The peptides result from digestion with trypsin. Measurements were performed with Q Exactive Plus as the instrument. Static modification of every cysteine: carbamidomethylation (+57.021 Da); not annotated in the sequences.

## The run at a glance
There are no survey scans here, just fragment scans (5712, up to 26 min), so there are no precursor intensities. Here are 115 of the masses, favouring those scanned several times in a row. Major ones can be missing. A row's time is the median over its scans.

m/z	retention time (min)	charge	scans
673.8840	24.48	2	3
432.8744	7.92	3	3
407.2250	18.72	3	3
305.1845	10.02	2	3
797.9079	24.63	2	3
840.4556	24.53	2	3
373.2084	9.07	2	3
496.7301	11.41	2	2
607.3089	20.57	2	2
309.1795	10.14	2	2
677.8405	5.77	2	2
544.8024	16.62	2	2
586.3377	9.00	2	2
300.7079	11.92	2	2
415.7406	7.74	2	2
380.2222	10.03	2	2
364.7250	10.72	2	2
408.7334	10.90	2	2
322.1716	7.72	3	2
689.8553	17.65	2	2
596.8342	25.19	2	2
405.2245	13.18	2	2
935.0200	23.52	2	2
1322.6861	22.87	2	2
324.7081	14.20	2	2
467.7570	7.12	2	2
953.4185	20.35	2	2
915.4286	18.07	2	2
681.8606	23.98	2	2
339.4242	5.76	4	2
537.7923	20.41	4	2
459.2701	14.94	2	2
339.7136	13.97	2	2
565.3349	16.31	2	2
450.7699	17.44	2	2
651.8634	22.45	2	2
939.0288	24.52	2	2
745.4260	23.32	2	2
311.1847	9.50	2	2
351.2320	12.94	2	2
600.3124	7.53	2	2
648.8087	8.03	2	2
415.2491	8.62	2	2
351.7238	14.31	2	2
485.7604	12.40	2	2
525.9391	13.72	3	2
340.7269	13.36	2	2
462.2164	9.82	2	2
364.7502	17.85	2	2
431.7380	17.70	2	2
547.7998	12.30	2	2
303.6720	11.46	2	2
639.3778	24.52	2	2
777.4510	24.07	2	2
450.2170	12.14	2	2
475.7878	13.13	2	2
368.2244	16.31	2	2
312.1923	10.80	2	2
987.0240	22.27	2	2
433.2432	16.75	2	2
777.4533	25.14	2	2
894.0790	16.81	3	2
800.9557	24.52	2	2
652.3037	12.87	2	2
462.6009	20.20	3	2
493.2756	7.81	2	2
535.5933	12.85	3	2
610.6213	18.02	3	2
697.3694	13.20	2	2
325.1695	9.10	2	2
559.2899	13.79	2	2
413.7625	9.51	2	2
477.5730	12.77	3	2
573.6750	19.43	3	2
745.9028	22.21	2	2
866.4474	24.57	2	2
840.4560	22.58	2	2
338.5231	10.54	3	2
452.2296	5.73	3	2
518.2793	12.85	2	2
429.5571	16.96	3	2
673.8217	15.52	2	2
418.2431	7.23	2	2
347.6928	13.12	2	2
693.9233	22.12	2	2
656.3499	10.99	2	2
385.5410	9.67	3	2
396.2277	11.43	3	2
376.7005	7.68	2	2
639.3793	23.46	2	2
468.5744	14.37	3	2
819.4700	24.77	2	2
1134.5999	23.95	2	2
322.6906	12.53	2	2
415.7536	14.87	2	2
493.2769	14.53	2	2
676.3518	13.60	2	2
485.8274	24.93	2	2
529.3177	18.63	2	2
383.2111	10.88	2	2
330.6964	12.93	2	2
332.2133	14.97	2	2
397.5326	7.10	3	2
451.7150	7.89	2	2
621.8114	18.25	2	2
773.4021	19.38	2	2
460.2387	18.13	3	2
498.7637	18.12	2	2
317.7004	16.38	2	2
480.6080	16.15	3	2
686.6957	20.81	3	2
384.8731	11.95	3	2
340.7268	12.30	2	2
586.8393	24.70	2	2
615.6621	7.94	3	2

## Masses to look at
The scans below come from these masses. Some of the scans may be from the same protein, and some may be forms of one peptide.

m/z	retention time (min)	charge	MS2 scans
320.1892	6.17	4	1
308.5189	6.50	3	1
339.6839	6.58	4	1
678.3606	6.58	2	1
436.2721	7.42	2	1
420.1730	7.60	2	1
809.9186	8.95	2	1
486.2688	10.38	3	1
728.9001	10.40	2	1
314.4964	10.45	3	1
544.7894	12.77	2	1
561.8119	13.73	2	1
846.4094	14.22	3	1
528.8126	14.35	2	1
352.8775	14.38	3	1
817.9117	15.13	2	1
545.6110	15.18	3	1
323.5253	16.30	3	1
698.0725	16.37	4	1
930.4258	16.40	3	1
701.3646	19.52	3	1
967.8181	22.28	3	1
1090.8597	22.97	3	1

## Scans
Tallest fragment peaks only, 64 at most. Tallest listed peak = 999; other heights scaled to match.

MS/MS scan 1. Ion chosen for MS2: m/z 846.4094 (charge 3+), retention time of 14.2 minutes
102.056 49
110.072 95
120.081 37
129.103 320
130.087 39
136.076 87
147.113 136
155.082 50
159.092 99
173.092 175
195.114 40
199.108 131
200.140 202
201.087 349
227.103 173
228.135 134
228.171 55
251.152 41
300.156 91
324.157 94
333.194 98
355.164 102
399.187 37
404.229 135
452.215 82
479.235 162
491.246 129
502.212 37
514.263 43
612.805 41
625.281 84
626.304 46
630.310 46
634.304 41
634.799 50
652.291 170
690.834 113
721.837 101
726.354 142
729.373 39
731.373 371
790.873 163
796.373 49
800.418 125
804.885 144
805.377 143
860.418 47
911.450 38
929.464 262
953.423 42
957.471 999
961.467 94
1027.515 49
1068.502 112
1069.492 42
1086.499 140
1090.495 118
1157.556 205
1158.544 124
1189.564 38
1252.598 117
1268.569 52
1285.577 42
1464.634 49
Peaks accounted for: 147.113 is y1 | 333.194 is y2 | 404.229 is y3 | 731.373 is y6 | 860.418 is y7 | 957.471 is y8 | 479.235 is y8^2 | 1086.499 is y9 | 1157.556 is y10 | 804.885 is y14^2 | 201.087 is b2 | 300.156 is b3 | 800.418 is b7 | 929.464 is b8 | 1252.598 is b11 | 690.834 is b12^2 | 726.354 is b13^2 | 790.873 is b14^2 | 129.103 is y1-H2O | 130.087 is y1-NH3 | 1068.502 is y9-H2O | 1069.492 is y9-NH3 | 1268.569 is y11-NH3 | 634.304 is y11-H2O^2 | 634.799 is y11-NH3^2 | 796.373 is y14-NH3^2 | 911.450 is b8-H2O | 173.092 is a2 | 195.114 is int(PP) | 199.108 is int(PT) | 227.103 is int(EP) | 228.171 is int(VK) | 324.157 is int(EPP) | 355.164 is int(PEQ) | 399.187 is int(PTEA) | 452.215 is int(PPEQ) | 502.212 is int(KEDE) | 625.281 is int(PEPTEA) | 652.291 is int(PPEQAE) | 102.056 is imm E | 159.092 is imm W
Ranked matches:
* AEVKKEDEPPEQAEPEPTEAWK, 0.99

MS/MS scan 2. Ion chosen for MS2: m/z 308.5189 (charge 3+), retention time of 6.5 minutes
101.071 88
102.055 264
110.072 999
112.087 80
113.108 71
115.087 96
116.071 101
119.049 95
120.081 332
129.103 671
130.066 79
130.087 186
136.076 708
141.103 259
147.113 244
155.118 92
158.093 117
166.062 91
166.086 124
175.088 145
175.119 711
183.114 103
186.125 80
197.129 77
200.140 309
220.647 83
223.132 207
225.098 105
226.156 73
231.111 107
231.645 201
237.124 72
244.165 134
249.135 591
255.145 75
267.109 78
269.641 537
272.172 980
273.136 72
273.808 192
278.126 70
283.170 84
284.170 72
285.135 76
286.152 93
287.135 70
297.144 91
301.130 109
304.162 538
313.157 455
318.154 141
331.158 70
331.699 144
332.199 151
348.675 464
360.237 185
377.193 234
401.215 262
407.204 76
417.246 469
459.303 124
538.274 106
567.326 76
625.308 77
Peaks accounted for: 175.119 is y1 | 304.162 is y2 | 417.246 is y3 | 158.093 is y1-NH3 | 286.152 is y2-H2O | 287.135 is y2-NH3 | 249.135 is b2-NH3 | 377.193 is b3-NH3 | 101.071 is imm Q | 102.055 is imm E | 110.072 is imm H | 112.087 is imm R-NH3
Ranked matches:
* KHQLLER, 0.50

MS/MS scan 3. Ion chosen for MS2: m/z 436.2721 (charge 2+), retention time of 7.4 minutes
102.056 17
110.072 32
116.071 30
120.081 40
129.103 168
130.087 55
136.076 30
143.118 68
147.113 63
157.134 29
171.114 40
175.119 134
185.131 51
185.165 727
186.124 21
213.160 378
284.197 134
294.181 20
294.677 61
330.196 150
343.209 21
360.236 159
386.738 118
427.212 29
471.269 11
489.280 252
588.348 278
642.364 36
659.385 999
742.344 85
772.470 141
Peaks accounted for: 175.119 is y1 | 360.236 is y3 | 489.280 is y4 | 588.348 is y5 | 294.677 is y5^2 | 659.385 is y6 | 330.196 is y6^2 | 772.470 is y7 | 386.738 is y7^2 | 213.160 is b2 | 284.197 is b3 | 343.209 is y3-NH3 | 471.269 is y4-H2O | 642.364 is y6-NH3 | 185.165 is a2 | 143.118 is int(AV-CO) | 157.134 is int(LA-CO) | 171.114 is int(AV) | 185.131 is int(LA) | 186.124 is int(GK) | 102.056 is imm E
Ranked matches:
* VLAVEGKR, 0.99

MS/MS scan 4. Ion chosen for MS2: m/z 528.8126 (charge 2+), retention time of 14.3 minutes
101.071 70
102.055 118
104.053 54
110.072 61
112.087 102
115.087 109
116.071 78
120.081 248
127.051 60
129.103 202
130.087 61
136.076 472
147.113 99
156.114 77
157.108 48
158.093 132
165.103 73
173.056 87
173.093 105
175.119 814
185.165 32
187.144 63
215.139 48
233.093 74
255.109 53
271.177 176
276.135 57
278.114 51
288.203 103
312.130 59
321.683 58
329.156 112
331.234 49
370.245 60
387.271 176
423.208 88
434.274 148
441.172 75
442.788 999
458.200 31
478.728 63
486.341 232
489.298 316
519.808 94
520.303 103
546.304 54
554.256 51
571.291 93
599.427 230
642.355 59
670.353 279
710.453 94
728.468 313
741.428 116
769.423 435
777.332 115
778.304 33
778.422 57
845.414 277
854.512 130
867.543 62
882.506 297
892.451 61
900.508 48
Peaks accounted for: 175.119 is y1 | 288.203 is y2 | 387.271 is y3 | 486.341 is y4 | 599.427 is y5 | 728.468 is y6 | 442.788 is y7^2 | 173.056 is b2 | 329.156 is b3 | 458.200 is b4 | 670.353 is b6 | 769.423 is b7 | 882.506 is b8 | 157.108 is y1-H2O | 158.093 is y1-NH3 | 271.177 is y2-NH3 | 370.245 is y3-NH3 | 710.453 is y6-H2O | 867.543 is y7-NH3 | 434.274 is y7-NH3^2 | 312.130 is b3-NH3 | 441.172 is b4-NH3 | 554.256 is b5-NH3 | 642.355 is a6 | 741.428 is a7 | 854.512 is a8 | 519.808 is prec-H2O^2 | 520.303 is prec-NH3^2 | 102.055 is imm E | 112.087 is imm R-NH3
Ranked matches:
* GDRELVVLR, 0.99

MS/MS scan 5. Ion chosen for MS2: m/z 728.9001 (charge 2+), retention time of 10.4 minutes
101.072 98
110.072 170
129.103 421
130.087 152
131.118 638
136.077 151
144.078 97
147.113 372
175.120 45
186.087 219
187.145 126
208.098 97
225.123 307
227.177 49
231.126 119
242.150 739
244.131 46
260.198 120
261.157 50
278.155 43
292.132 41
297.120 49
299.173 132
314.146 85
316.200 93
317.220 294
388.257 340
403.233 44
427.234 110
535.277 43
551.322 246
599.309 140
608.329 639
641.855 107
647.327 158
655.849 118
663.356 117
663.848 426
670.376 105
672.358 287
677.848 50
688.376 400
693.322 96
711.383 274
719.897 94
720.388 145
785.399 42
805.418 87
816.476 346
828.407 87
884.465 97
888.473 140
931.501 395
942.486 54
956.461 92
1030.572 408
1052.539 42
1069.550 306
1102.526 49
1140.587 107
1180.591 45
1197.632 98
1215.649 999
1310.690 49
Peaks accounted for: 147.113 is y1 | 260.198 is y2 | 317.220 is y3 | 388.257 is y4 | 551.322 is y5 | 688.376 is y6 | 816.476 is y7 | 931.501 is y8 | 1030.572 is y9 | 1215.649 is y11 | 608.329 is y11^2 | 672.358 is y12^2 | 242.150 is b2 | 299.173 is b3 | 427.234 is b4 | 1069.550 is b9 | 535.277 is b9^2 | 1140.587 is b10 | 599.309 is b11^2 | 1310.690 is b12 | 655.849 is b12^2 | 129.103 is y1-H2O | 130.087 is y1-NH3 | 1197.632 is y11-H2O | 663.356 is y12-H2O^2 | 663.848 is y12-NH3^2 | 225.123 is b2-NH3 | 888.473 is b8-H2O | 1180.591 is b11-NH3 | 647.327 is b12-NH3^2 | 719.897 is prec-H2O^2 | 720.388 is prec-NH3^2 | 186.087 is int(QG) | 244.131 is int(DK) | 292.132 is int(YAG) | 314.146 is int(QGQ) | 101.072 is imm Q | 110.072 is imm H | 136.077 is imm Y
Ranked matches:
* LQGQVDKHYAGLK, 0.99

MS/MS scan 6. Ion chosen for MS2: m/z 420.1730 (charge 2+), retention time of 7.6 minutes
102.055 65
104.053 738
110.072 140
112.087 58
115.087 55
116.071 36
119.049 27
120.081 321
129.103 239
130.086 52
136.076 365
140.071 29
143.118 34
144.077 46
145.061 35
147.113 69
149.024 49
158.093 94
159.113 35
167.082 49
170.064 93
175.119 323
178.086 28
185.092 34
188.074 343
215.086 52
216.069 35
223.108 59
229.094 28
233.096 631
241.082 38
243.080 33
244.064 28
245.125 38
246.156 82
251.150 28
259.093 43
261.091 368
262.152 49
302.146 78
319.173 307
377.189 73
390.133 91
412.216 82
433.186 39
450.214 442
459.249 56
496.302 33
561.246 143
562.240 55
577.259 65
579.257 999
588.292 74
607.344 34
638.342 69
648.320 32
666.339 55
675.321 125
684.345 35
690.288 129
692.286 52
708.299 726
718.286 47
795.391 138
Peaks accounted for: 175.119 is y1 | 262.152 is y2 | 319.173 is y3 | 450.214 is y4 | 579.257 is y5 | 708.299 is y6 | 261.091 is b2 | 390.133 is b3 | 158.093 is y1-NH3 | 245.125 is y2-NH3 | 302.146 is y3-NH3 | 433.186 is y4-NH3 | 561.246 is y5-H2O | 690.288 is y6-H2O | 243.080 is b2-H2O | 233.096 is a2 | 145.061 is int(GS) | 241.082 is int(EE-H2O) | 259.093 is int(EE) | 102.055 is imm E | 104.053 is imm M | 112.087 is imm R-NH3
Ranked matches:
* MEEMGSR, 0.99

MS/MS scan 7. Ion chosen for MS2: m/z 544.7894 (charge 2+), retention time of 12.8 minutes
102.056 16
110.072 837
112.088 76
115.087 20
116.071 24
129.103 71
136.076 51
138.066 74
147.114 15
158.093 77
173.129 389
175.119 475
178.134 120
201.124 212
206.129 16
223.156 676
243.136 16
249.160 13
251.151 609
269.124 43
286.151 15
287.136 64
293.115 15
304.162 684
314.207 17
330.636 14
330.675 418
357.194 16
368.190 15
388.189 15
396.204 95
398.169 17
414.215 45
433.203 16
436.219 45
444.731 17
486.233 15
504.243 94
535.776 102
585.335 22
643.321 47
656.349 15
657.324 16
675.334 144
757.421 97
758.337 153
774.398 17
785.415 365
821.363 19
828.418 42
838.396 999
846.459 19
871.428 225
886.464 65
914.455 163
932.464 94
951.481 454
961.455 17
Peaks accounted for: 175.119 is y1 | 304.162 is y2 | 433.203 is y3 | 504.243 is y4 | 330.675 is y5^2 | 388.189 is y6^2 | 444.731 is y7^2 | 201.124 is b2 | 314.207 is b3 | 585.335 is b5 | 785.415 is b7 | 914.455 is b8 | 158.093 is y1-NH3 | 286.151 is y2-H2O | 287.136 is y2-NH3 | 486.233 is y4-H2O | 643.321 is y5-NH3 | 758.337 is y6-NH3 | 871.428 is y7-NH3 | 436.219 is y7-NH3^2 | 173.129 is a2 | 757.421 is a7 | 886.464 is a8 | 102.056 is imm E | 112.088 is imm R-NH3
Ranked matches:
* SLLDRAEER, 0.99
Probable co-eluting peptide: HLYELEER (2+, m/z 544.77): 251.151 is b2 | 414.215 is b3 | 675.334 is y5 | 838.396 is y6 | 951.481 is y7

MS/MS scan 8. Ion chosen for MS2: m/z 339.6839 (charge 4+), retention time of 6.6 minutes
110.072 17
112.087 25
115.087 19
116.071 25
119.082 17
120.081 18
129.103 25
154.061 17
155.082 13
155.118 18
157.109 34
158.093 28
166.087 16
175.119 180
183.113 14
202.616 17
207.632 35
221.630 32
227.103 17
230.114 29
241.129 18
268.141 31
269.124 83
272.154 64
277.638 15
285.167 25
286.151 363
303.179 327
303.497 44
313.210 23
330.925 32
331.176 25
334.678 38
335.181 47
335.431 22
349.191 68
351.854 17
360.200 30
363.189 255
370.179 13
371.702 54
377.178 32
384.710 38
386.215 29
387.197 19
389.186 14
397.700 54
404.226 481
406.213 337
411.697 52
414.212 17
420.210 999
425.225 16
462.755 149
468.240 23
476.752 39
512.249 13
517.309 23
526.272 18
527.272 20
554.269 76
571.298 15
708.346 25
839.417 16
Peaks accounted for: 175.119 is y1 | 303.179 is y2 | 404.226 is y3 | 202.616 is y3^2 | 517.309 is y4 | 313.210 is b2 | 157.109 is b2^2 | 221.630 is b3^2 | 571.298 is b4 | 286.151 is b4^2 | 334.678 is b5^2 | 363.189 is b6^2 | 839.417 is b7 | 420.210 is b7^2 | 476.752 is b8^2 | 527.272 is b9^2 | 351.854 is b9^3 | 158.093 is y1-NH3 | 285.167 is y2-H2O | 386.215 is y3-H2O | 387.197 is y3-NH3 | 425.225 is b3-NH3 | 554.269 is b4-NH3 | 277.638 is b4-NH3^2 | 708.346 is b6-NH3 | 411.697 is b7-NH3^2 | 468.240 is b8-NH3^2 | 335.181 is prec-H2O^4 | 335.431 is prec-NH3^4 | 155.082 is int(PG) | 227.103 is int(EP) | 230.114 is int(TQ) | 269.124 is int(PGN) | 512.249 is int(REEP) | 112.087 is imm R-NH3
Ranked matches:
* RREEPGNITQR, 0.99

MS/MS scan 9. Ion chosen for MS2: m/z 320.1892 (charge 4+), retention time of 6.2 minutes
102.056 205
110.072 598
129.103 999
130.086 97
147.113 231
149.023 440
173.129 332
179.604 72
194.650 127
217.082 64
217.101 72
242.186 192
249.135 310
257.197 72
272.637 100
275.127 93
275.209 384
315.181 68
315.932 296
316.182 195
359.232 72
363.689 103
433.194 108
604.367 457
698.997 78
Peaks accounted for: 147.113 is y1 | 275.209 is y2 | 194.650 is y3^2 | 604.367 is y5 | 359.232 is y6^2 | 129.103 is y1-H2O | 130.086 is y1-NH3 | 257.197 is y2-H2O | 249.135 is b2-NH3 | 272.637 is b5-NH3^2 | 315.932 is prec-NH3^4 | 217.082 is int(SE) | 242.186 is int(LK) | 275.127 is int(HH) | 433.194 is int(HHAS) | 102.056 is imm E | 110.072 is imm H | 316.182 is prec-NH3^4 13C
Ranked matches:
* KHHASISELKK, 0.99

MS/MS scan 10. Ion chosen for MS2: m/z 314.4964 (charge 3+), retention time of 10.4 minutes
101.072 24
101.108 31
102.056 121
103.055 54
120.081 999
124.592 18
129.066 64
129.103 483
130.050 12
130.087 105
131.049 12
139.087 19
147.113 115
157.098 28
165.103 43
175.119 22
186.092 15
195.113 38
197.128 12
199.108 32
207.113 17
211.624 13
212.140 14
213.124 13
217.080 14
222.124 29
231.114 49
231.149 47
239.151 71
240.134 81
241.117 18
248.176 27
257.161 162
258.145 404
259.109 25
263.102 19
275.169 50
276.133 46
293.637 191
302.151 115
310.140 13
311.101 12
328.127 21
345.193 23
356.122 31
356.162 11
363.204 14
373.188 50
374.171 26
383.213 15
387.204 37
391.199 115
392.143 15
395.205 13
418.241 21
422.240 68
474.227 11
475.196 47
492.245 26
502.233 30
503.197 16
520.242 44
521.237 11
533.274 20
Peaks accounted for: 147.113 is y1 | 275.169 is y2 | 422.240 is y3 | 211.624 is y3^2 | 391.199 is b3 | 520.242 is b4 | 129.103 is y1-H2O | 130.087 is y1-NH3 | 257.161 is y2-H2O | 258.145 is y2-NH3 | 533.274 is y4-H2O | 373.188 is b3-H2O | 374.171 is b3-NH3 | 502.233 is b4-H2O | 101.108 is a1 | 248.176 is a2 | 363.204 is a3 | 492.245 is a4 | 263.102 is int(FD) | 276.133 is int(FQ) | 392.143 is int(FDE) | 101.072 is imm Q | 102.056 is imm E | 120.081 is imm F
Ranked matches:
* KFDEFQK, 0.85

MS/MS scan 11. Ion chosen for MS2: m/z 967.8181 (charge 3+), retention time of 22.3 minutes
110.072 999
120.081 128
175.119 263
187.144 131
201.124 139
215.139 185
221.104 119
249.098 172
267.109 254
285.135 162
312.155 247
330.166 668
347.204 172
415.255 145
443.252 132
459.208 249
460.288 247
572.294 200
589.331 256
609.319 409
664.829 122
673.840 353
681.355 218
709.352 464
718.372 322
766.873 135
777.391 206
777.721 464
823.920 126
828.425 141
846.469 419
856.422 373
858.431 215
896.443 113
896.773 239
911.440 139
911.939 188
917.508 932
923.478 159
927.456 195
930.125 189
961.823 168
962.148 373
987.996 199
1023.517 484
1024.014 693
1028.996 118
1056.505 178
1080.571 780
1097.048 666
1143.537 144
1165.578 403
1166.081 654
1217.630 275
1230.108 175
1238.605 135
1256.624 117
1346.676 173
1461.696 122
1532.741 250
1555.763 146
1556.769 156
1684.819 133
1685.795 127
Peaks accounted for: 175.119 is y1 | 347.204 is y3 | 460.288 is y4 | 589.331 is y5 | 718.372 is y6 | 846.469 is y7 | 917.508 is y8 | 1080.571 is y9 | 1217.630 is y10 | 609.319 is y10^2 | 1346.676 is y11 | 673.840 is y11^2 | 1461.696 is y12 | 1532.741 is y13 | 766.873 is y13^2 | 923.478 is y16^2 | 987.996 is y17^2 | 1023.517 is y18^2 | 1097.048 is y19^2 | 1165.578 is y20^2 | 1230.108 is y21^2 | 896.443 is y23^3 | 930.125 is y24^3 | 215.139 is b2 | 330.166 is b3 | 443.252 is b4 | 572.294 is b5 | 709.352 is b6 | 856.422 is b7 | 927.456 is b8 | 1056.505 is b9 | 1143.537 is b10 | 1256.624 is b11 | 1555.763 is b14 | 1684.819 is b15 | 911.440 is b16^2 | 664.829 is y11-H2O^2 | 312.155 is b3-H2O | 1238.605 is b11-H2O | 187.144 is a2 | 415.255 is a4 | 681.355 is a6 | 828.425 is a7 | 961.823 is prec-H2O^3 | 962.148 is prec-NH3^3 | 201.124 is int(SL) | 249.098 is int(EH-H2O) | 267.109 is int(EH) | 285.135 is int(HF) | 459.208 is int(TDLE) | 110.072 is imm H | 120.081 is imm F | 896.773 is y23^3 13C | 911.939 is b16^2 13C | 1024.014 is y18^2 13C | 1166.081 is y20^2 13C | 1556.769 is b14 13C
Ranked matches:
* ITDLEHFAESLIADEHYAKEEIATR, 0.99

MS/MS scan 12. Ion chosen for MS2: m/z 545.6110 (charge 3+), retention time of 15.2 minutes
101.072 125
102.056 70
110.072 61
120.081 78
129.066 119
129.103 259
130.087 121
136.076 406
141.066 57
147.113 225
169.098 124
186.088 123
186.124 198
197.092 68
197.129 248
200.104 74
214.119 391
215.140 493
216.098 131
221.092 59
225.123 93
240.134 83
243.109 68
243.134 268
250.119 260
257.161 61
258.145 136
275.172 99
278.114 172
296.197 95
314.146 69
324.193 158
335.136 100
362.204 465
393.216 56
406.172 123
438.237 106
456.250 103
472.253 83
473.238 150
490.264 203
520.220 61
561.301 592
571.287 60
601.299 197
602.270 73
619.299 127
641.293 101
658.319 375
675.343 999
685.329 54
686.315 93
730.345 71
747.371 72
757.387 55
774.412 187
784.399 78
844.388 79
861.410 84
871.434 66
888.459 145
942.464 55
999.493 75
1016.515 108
Peaks accounted for: 147.113 is y1 | 275.172 is y2 | 362.204 is y3 | 490.264 is y4 | 561.301 is y5 | 675.343 is y6 | 774.412 is y7 | 888.459 is y8 | 1016.515 is y10 | 243.134 is b2 | 456.250 is b4 | 747.371 is b7 | 861.410 is b8 | 129.103 is y1-H2O | 130.087 is y1-NH3 | 257.161 is y2-H2O | 258.145 is y2-NH3 | 472.253 is y4-H2O | 473.238 is y4-NH3 | 757.387 is y7-NH3 | 871.434 is y8-NH3 | 999.493 is y10-NH3 | 225.123 is b2-H2O | 324.193 is b3-H2O | 438.237 is b4-H2O | 601.299 is b5-H2O | 658.319 is b6-H2O | 730.345 is b7-NH3 | 844.388 is b8-NH3 | 942.464 is b9-H2O | 102.056 is a1 | 215.140 is a2 | 129.066 is int(GA) | 186.088 is int(AN) | 186.124 is int(VN-CO) | 200.104 is int(AQ) | 214.119 is int(VN) | 216.098 is int(QS) | 221.092 is int(YG) | 243.109 is int(GAN) | 250.119 is int(NY-CO) | 278.114 is int(NY) | 314.146 is int(NAQ) | 335.136 is int(NYG) | 406.172 is int(NYGA) | 101.072 is imm Q | 136.076 is imm Y
Ranked matches:
* ELVNYGANVNAQSQK, 0.99

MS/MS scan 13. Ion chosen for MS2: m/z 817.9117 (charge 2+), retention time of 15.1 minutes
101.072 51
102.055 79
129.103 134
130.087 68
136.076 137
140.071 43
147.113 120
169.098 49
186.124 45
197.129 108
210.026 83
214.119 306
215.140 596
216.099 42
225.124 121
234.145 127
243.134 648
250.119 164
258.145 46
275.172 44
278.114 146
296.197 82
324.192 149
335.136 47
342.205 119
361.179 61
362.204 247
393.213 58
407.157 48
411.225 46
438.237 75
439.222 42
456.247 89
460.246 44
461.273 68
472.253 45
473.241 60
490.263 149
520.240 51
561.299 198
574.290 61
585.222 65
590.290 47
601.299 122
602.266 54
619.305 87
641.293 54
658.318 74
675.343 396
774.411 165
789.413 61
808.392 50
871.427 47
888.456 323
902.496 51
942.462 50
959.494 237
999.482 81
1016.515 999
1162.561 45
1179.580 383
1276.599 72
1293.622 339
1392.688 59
Same neutral mass as scan 12, in a different charge state and at about the same time. Recurring here: that scan's y2, y3, y4, y5, y6, y7, y8 and y10.
Peaks accounted for: 147.113 is y1 | 275.172 is y2 | 362.204 is y3 | 490.263 is y4 | 561.299 is y5 | 675.343 is y6 | 774.411 is y7 | 888.456 is y8 | 959.494 is y9 | 1016.515 is y10 | 1179.580 is y11 | 590.290 is y11^2 | 1293.622 is y12 | 1392.688 is y13 | 243.134 is b2 | 342.205 is b3 | 456.247 is b4 | 619.305 is b5 | 129.103 is y1-H2O | 130.087 is y1-NH3 | 258.145 is y2-NH3 | 472.253 is y4-H2O | 473.241 is y4-NH3 | 871.427 is y8-NH3 | 999.482 is y10-NH3 | 1162.561 is y11-NH3 | 1276.599 is y12-NH3 | 225.124 is b2-H2O | 324.192 is b3-H2O | 438.237 is b4-H2O | 439.222 is b4-NH3 | 601.299 is b5-H2O | 658.318 is b6-H2O | 942.462 is b9-H2O | 102.055 is a1 | 215.140 is a2 | 186.124 is int(VN-CO) | 214.119 is int(VN) | 216.099 is int(QS) | 250.119 is int(NY-CO) | 278.114 is int(NY) | 335.136 is int(NYG) | 101.072 is imm Q | 136.076 is imm Y
Ranked matches:
* ELVNYGANVNAQSQK, 0.99

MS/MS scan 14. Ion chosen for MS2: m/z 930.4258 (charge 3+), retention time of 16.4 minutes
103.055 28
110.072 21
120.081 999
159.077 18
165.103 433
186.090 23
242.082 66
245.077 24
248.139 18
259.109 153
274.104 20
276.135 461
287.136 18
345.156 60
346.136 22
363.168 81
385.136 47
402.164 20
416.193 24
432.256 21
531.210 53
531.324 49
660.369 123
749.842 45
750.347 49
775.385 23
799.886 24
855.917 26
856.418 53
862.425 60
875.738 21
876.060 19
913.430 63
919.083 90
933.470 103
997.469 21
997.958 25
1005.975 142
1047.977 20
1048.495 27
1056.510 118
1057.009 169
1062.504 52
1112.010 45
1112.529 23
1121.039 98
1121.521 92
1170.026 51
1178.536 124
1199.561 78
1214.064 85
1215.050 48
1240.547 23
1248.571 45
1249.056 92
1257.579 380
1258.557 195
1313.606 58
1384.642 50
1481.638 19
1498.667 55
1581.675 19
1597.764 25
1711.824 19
Peaks accounted for: 432.256 is y3 | 531.324 is y4 | 660.369 is y5 | 775.385 is y6 | 862.425 is y7 | 933.470 is y8 | 1062.504 is y9 | 1199.561 is y10 | 1313.606 is y11 | 1384.642 is y12 | 1498.667 is y13 | 749.842 is y13^2 | 1597.764 is y14 | 855.917 is y15^2 | 913.430 is y16^2 | 1005.975 is y18^2 | 1056.510 is y19^2 | 1121.039 is y20^2 | 1178.536 is y21^2 | 1214.064 is y22^2 | 276.135 is b2 | 363.168 is b3 | 1257.579 is b23^2 | 1481.638 is y13-NH3 | 997.469 is y18-NH3^2 | 1047.977 is y19-NH3^2 | 1112.010 is y20-H2O^2 | 1112.529 is y20-NH3^2 | 1170.026 is y21-NH3^2 | 259.109 is b2-NH3 | 345.156 is b3-H2O | 346.136 is b3-NH3 | 416.193 is b4-H2O | 531.210 is b5-H2O | 1248.571 is b23-H2O^2 | 1249.056 is b23-NH3^2 | 248.139 is a2 | 159.077 is int(SA) | 245.077 is int(DE) | 274.104 is int(SAD) | 287.136 is int(QSA) | 402.164 is int(QSAD) | 110.072 is imm H | 120.081 is imm F | 750.347 is y13^2 13C | 856.418 is y15^2 13C | 1057.009 is y19^2 13C
Ranked matches:
* FQSADETGQDLVNANHEASDEVREK, 0.99

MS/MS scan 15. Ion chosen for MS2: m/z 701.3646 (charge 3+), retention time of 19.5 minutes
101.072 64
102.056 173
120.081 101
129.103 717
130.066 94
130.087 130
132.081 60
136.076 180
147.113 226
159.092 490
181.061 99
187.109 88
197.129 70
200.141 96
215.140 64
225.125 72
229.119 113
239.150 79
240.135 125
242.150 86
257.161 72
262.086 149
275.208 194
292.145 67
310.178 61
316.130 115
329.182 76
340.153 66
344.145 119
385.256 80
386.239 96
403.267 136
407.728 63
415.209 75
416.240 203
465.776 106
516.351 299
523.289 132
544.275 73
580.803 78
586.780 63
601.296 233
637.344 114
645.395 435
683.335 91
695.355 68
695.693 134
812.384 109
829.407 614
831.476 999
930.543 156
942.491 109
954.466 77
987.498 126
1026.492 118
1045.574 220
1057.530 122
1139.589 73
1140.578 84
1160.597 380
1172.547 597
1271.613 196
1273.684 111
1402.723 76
Peaks accounted for: 147.113 is y1 | 275.208 is y2 | 403.267 is y3 | 516.351 is y4 | 645.395 is y5 | 831.476 is y6 | 416.240 is y6^2 | 930.543 is y7 | 465.776 is y7^2 | 1045.574 is y8 | 523.289 is y8^2 | 1160.597 is y9 | 580.803 is y9^2 | 1273.684 is y10 | 637.344 is y10^2 | 1402.723 is y11 | 987.498 is y17^2 | 200.141 is b2 | 329.182 is b3 | 544.275 is b5 | 601.296 is b6 | 829.407 is b8 | 415.209 is b8^2 | 942.491 is b9 | 1172.547 is b11 | 586.780 is b11^2 | 1271.613 is b12 | 129.103 is y1-H2O | 130.087 is y1-NH3 | 385.256 is y3-H2O | 386.239 is y3-NH3 | 407.728 is y6-NH3^2 | 292.145 is b6-H2O^2 | 683.335 is b7-NH3 | 812.384 is b8-NH3 | 695.355 is prec-H2O^3 | 695.693 is prec-NH3^3 | 229.119 is int(VE) | 242.150 is int(LQ) | 257.161 is int(QK) | 316.130 is int(WE) | 344.145 is int(LDD) | 101.072 is imm Q | 102.056 is imm E | 159.092 is imm W
Ranked matches:
* KAENTGVELDDVWELQKK, 0.99

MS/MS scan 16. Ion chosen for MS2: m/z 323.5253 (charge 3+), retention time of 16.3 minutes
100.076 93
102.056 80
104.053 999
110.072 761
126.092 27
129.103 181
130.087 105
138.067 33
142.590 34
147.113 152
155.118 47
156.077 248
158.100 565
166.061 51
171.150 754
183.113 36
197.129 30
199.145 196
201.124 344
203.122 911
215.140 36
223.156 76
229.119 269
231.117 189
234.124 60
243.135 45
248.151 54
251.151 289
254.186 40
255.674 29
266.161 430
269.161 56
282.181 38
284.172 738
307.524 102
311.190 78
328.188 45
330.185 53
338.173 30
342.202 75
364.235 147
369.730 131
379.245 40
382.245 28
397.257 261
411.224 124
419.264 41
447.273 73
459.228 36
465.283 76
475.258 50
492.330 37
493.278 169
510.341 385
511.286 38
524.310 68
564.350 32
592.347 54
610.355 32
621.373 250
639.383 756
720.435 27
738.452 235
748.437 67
Peaks accounted for: 147.113 is y1 | 284.172 is y2 | 142.590 is y2^2 | 397.257 is y3 | 510.341 is y4 | 255.674 is y4^2 | 639.383 is y5 | 738.452 is y6 | 369.730 is y6^2 | 419.264 is y7^2 | 231.117 is b2 | 330.185 is b3 | 459.228 is b4 | 129.103 is y1-H2O | 130.087 is y1-NH3 | 266.161 is y2-H2O | 379.245 is y3-H2O | 492.330 is y4-H2O | 621.373 is y5-H2O | 311.190 is y5-H2O^2 | 720.435 is y6-H2O | 203.122 is a2 | 171.150 is int(VV-CO) | 199.145 is int(VV) | 201.124 is int(VE-CO) | 215.140 is int(EL-CO) | 223.156 is int(LH-CO) | 229.119 is int(VE) | 243.135 is int(EL) | 251.151 is int(LH) | 328.188 is int(VVE) | 342.202 is int(VEL) | 364.235 is int(LLH) | 493.278 is int(ELLH) | 102.056 is imm E | 104.053 is imm M | 110.072 is imm H
Ranked matches:
* MVVELLHK, 0.99

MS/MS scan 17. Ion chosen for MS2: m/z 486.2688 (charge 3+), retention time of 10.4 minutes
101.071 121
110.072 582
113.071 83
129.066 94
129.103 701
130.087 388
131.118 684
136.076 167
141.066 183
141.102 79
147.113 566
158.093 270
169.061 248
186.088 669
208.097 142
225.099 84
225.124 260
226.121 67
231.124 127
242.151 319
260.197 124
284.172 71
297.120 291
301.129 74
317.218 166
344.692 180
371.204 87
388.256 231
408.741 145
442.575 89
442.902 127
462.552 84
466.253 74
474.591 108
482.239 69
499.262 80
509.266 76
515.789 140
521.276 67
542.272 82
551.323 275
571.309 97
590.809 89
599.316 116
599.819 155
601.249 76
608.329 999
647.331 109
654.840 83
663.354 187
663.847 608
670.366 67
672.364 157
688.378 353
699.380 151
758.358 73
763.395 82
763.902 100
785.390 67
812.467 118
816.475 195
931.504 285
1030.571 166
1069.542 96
Same neutral mass as scan 5, in a different charge state and at about the same time. Shared peaks include that scan's y4, y5, y6, y7, y8, y9, y11^2 and y12^2.
Peaks accounted for: 147.113 is y1 | 260.197 is y2 | 317.218 is y3 | 388.256 is y4 | 551.323 is y5 | 688.378 is y6 | 344.692 is y6^2 | 816.475 is y7 | 408.741 is y7^2 | 931.504 is y8 | 466.253 is y8^2 | 1030.571 is y9 | 515.789 is y9^2 | 608.329 is y11^2 | 672.364 is y12^2 | 242.151 is b2 | 1069.542 is b9 | 129.103 is y1-H2O | 130.087 is y1-NH3 | 571.309 is y10-NH3^2 | 599.819 is y11-NH3^2 | 663.354 is y12-H2O^2 | 663.847 is y12-NH3^2 | 225.124 is b2-NH3 | 509.266 is b5-NH3 | 647.331 is b12-NH3^2 | 129.066 is int(AG) | 158.093 is int(QG-CO) | 186.088 is int(QG) | 301.129 is int(HY) | 101.071 is imm Q | 110.072 is imm H | 136.076 is imm Y
Ranked matches:
* LQGQVDKHYAGLK, 0.99

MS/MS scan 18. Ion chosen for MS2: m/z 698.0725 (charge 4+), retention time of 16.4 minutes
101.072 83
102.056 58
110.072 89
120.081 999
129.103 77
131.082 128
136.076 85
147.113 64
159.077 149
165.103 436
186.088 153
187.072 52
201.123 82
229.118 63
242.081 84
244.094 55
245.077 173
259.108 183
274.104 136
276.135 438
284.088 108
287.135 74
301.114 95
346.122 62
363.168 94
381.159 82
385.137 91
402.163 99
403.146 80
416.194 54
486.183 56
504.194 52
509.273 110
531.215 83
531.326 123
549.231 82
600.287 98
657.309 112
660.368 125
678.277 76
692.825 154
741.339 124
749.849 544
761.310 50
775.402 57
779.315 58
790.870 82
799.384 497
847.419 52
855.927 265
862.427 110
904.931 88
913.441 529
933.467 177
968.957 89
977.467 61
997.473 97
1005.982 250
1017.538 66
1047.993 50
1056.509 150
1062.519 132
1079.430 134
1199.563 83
The same neutral mass as scan 14, at another charge and at about the same time. The peaks in common include that scan's y8, y9, y10, y13^2, y15^2, y16^2, y18^2 and y19^2.
Peaks accounted for: 147.113 is y1 | 531.326 is y4 | 660.368 is y5 | 775.402 is y6 | 862.427 is y7 | 933.467 is y8 | 1062.519 is y9 | 1199.563 is y10 | 600.287 is y10^2 | 657.309 is y11^2 | 692.825 is y12^2 | 749.849 is y13^2 | 799.384 is y14^2 | 855.927 is y15^2 | 913.441 is y16^2 | 977.467 is y17^2 | 1005.982 is y18^2 | 1056.509 is y19^2 | 276.135 is b2 | 363.168 is b3 | 549.231 is b5 | 678.277 is b6 | 779.315 is b7 | 1079.430 is b10 | 129.103 is y1-H2O | 741.339 is y13-NH3^2 | 790.870 is y14-NH3^2 | 847.419 is y15-NH3^2 | 904.931 is y16-NH3^2 | 968.957 is y17-NH3^2 | 997.473 is y18-NH3^2 | 1047.993 is y19-NH3^2 | 259.108 is b2-NH3 | 416.194 is b4-H2O | 531.215 is b5-H2O | 761.310 is b7-H2O | 131.082 is int(SA-CO) | 159.077 is int(SA) | 186.088 is int(GQ) | 187.072 is int(AD) | 201.123 is int(DL-CO) | 229.118 is int(DL) | 244.094 is int(QD) | 245.077 is int(DE) | 274.104 is int(SAD) | 287.135 is int(QSA) | 301.114 is int(GQD) | 346.122 is int(DET) | 402.163 is int(QSAD) | 403.146 is int(SADE) | 101.072 is imm Q | 102.056 is imm E | 110.072 is imm H | 120.081 is imm F
Ranked matches:
* FQSADETGQDLVNANHEASDEVREK, 0.99

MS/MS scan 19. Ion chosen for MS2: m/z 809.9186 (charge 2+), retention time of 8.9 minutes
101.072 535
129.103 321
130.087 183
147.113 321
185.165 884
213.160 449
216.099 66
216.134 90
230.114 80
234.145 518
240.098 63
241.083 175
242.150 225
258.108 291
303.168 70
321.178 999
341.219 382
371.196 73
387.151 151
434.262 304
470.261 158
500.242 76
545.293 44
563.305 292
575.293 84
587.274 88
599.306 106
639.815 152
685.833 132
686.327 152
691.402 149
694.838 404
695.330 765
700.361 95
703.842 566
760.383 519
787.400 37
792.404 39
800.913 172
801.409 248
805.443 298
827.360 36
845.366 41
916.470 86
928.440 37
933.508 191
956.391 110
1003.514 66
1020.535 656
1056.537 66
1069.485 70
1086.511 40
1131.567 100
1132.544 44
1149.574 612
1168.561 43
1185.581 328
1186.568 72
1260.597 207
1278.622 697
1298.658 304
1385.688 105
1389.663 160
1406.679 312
Peaks accounted for: 147.113 is y1 | 234.145 is y2 | 321.178 is y3 | 434.262 is y4 | 563.305 is y5 | 691.402 is y6 | 805.443 is y7 | 933.508 is y8 | 1020.535 is y9 | 1149.574 is y10 | 575.293 is y10^2 | 1278.622 is y11 | 639.815 is y11^2 | 1406.679 is y12 | 703.842 is y12^2 | 760.383 is y13^2 | 213.160 is b2 | 341.219 is b3 | 470.261 is b4 | 599.306 is b5 | 928.440 is b8 | 1056.537 is b9 | 1185.581 is b10 | 1298.658 is b11 | 1385.688 is b12 | 129.103 is y1-H2O | 130.087 is y1-NH3 | 216.134 is y2-H2O | 303.168 is y3-H2O | 545.293 is y5-H2O | 916.470 is y8-NH3 | 1003.514 is y9-NH3 | 1131.567 is y10-H2O | 1132.544 is y10-NH3 | 1389.663 is y12-NH3 | 694.838 is y12-H2O^2 | 695.330 is y12-NH3^2 | 1168.561 is b10-NH3 | 185.165 is a2 | 800.913 is prec-H2O^2 | 801.409 is prec-NH3^2 | 216.099 is int(SQ) | 230.114 is int(QE-CO) | 240.098 is int(QE-H2O) | 242.150 is int(LQ) | 258.108 is int(QE) | 371.196 is int(LQE) | 387.151 is int(QEE) | 101.072 is imm Q
Ranked matches:
* VLQEESQNKEISSK, 0.99

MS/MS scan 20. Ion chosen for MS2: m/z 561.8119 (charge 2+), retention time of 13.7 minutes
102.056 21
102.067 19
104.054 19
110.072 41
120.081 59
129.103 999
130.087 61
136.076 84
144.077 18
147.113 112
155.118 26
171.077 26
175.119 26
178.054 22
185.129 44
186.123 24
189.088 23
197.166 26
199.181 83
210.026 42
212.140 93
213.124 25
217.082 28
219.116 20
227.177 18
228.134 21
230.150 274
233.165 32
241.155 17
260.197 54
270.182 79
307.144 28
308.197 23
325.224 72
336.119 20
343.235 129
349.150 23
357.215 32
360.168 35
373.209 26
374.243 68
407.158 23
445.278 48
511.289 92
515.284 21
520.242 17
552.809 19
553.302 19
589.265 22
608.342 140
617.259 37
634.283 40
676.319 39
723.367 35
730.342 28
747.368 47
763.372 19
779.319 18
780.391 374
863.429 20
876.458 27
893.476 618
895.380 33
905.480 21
Peaks accounted for: 147.113 is y1 | 260.197 is y2 | 374.243 is y3 | 445.278 is y4 | 608.342 is y5 | 723.367 is y6 | 780.391 is y7 | 893.476 is y8 | 511.289 is y9^2 | 230.150 is b2 | 343.235 is b3 | 515.284 is b5 | 863.429 is b8 | 129.103 is y1-H2O | 130.087 is y1-NH3 | 357.215 is y3-NH3 | 763.372 is y7-NH3 | 212.140 is b2-H2O | 213.124 is b2-NH3 | 325.224 is b3-H2O | 552.809 is prec-H2O^2 | 553.302 is prec-NH3^2 | 228.134 is int(NL) | 336.119 is int(GDY) | 349.150 is int(YAN) | 407.158 is int(GDYA) | 136.076 is imm Y
Ranked matches:
* TKLGDYANLK, 0.99

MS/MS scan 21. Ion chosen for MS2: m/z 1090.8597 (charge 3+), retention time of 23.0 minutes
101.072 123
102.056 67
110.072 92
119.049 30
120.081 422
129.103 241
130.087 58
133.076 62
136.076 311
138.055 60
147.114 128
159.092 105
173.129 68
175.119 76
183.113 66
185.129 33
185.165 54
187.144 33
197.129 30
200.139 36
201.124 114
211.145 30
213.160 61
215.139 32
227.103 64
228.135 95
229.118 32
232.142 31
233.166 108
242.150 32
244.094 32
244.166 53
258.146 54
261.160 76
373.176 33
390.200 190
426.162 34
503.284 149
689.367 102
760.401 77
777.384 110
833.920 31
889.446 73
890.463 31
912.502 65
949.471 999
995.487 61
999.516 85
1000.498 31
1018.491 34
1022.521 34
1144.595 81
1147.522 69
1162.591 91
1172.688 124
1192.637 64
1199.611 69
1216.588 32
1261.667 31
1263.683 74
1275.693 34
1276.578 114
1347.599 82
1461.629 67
Peaks accounted for: 147.114 is y1 | 390.200 is y3 | 503.284 is y4 | 689.367 is y5 | 760.401 is y6 | 889.446 is y7 | 1018.491 is y8 | 1147.522 is y9 | 1276.578 is y10 | 1347.599 is y11 | 1461.629 is y12 | 999.516 is b9 | 1162.591 is b10 | 1275.693 is b11 | 129.103 is y1-H2O | 130.087 is y1-NH3 | 258.146 is y2-H2O | 373.176 is y3-NH3 | 1144.595 is b10-H2O | 101.072 is imm Q | 102.056 is imm E | 120.081 is imm F | 136.076 is imm Y | 159.092 is imm W
Ranked matches:
* GLKLEESLEYLQFMQNAEEEEAWINEK, 0.99

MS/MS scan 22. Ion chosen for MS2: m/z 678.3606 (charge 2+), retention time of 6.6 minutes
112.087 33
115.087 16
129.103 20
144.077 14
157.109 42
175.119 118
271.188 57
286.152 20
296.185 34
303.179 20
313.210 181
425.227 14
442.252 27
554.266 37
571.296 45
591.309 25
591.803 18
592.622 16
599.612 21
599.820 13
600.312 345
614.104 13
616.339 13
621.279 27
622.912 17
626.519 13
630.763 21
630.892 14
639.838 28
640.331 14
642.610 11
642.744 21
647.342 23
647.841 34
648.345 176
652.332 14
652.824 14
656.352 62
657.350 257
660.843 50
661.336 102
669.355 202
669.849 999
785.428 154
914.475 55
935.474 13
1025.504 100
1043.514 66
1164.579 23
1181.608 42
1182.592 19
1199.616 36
The same neutral mass as scan 8, in a different charge state and at about the same time. Shared peaks include scan 8's b2, b4, y1 and y2.
Peaks accounted for: 175.119 is y1 | 303.179 is y2 | 785.428 is y7 | 914.475 is y8 | 1043.514 is y9 | 1199.616 is y10 | 600.312 is y10^2 | 313.210 is b2 | 442.252 is b3 | 571.296 is b4 | 1181.608 is b10 | 591.309 is b10^2 | 157.109 is y1-H2O | 286.152 is y2-NH3 | 1025.504 is y9-H2O | 1182.592 is y10-NH3 | 591.803 is y10-NH3^2 | 296.185 is b2-NH3 | 425.227 is b3-NH3 | 554.266 is b4-NH3 | 935.474 is b8-NH3 | 1164.579 is b10-NH3 | 669.355 is prec-H2O^2 | 669.849 is prec-NH3^2 | 112.087 is imm R-NH3
Ranked matches:
* RREEPGNITQR, 0.99

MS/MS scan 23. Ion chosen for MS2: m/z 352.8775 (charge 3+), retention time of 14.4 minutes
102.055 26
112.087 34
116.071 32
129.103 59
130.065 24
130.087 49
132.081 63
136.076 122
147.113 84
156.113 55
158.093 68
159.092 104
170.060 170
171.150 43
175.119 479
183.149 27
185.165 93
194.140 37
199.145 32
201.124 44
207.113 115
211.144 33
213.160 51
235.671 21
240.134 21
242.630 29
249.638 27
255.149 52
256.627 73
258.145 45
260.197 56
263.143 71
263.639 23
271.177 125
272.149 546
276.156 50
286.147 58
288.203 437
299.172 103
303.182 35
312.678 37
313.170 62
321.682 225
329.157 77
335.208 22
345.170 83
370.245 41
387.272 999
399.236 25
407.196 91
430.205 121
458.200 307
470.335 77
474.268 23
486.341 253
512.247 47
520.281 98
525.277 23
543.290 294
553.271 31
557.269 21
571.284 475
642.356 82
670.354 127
The same neutral mass as scan 4, at another charge and at about the same time. The peaks in common include that scan's b3, b4, b6, y1, y2, y3 and y4.
Peaks accounted for: 175.119 is y1 | 288.203 is y2 | 387.272 is y3 | 194.140 is y3^2 | 486.341 is y4 | 329.157 is b3 | 458.200 is b4 | 571.284 is b5 | 286.147 is b5^2 | 670.354 is b6 | 158.093 is y1-NH3 | 271.177 is y2-NH3 | 370.245 is y3-NH3 | 553.271 is b5-H2O | 430.205 is a4 | 543.290 is a5 | 642.356 is a6 | 171.150 is int(VV-CO) | 185.165 is int(LV-CO) | 199.145 is int(VV) | 213.160 is int(LV) | 399.236 is int(REL) | 102.055 is imm E | 112.087 is imm R-NH3
Ranked matches:
* GDRELVVLR, 0.99

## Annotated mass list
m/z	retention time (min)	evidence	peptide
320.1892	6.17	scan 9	KHHASISELKK
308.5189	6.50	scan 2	KHQLLER (uncertain)
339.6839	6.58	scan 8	RREEPGNITQR
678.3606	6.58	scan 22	RREEPGNITQR
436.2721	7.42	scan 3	VLAVEGKR
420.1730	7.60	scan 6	MEEMGSR
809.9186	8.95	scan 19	VLQEESQNKEISSK
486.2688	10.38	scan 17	LQGQVDKHYAGLK
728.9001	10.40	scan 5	LQGQVDKHYAGLK
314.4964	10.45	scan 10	KFDEFQK
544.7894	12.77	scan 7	SLLDRAEER
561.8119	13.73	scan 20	TKLGDYANLK
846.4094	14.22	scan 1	AEVKKEDEPPEQAEPEPTEAWK
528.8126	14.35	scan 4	GDRELVVLR
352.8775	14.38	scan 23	GDRELVVLR
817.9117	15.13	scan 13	ELVNYGANVNAQSQK
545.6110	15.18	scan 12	ELVNYGANVNAQSQK
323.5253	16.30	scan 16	MVVELLHK
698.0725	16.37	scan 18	FQSADETGQDLVNANHEASDEVREK
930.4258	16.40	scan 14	FQSADETGQDLVNANHEASDEVREK
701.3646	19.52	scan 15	KAENTGVELDDVWELQKK
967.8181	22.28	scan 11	ITDLEHFAESLIADEHYAKEEIATR
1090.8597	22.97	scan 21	GLKLEESLEYLQFMQNAEEEEAWINEK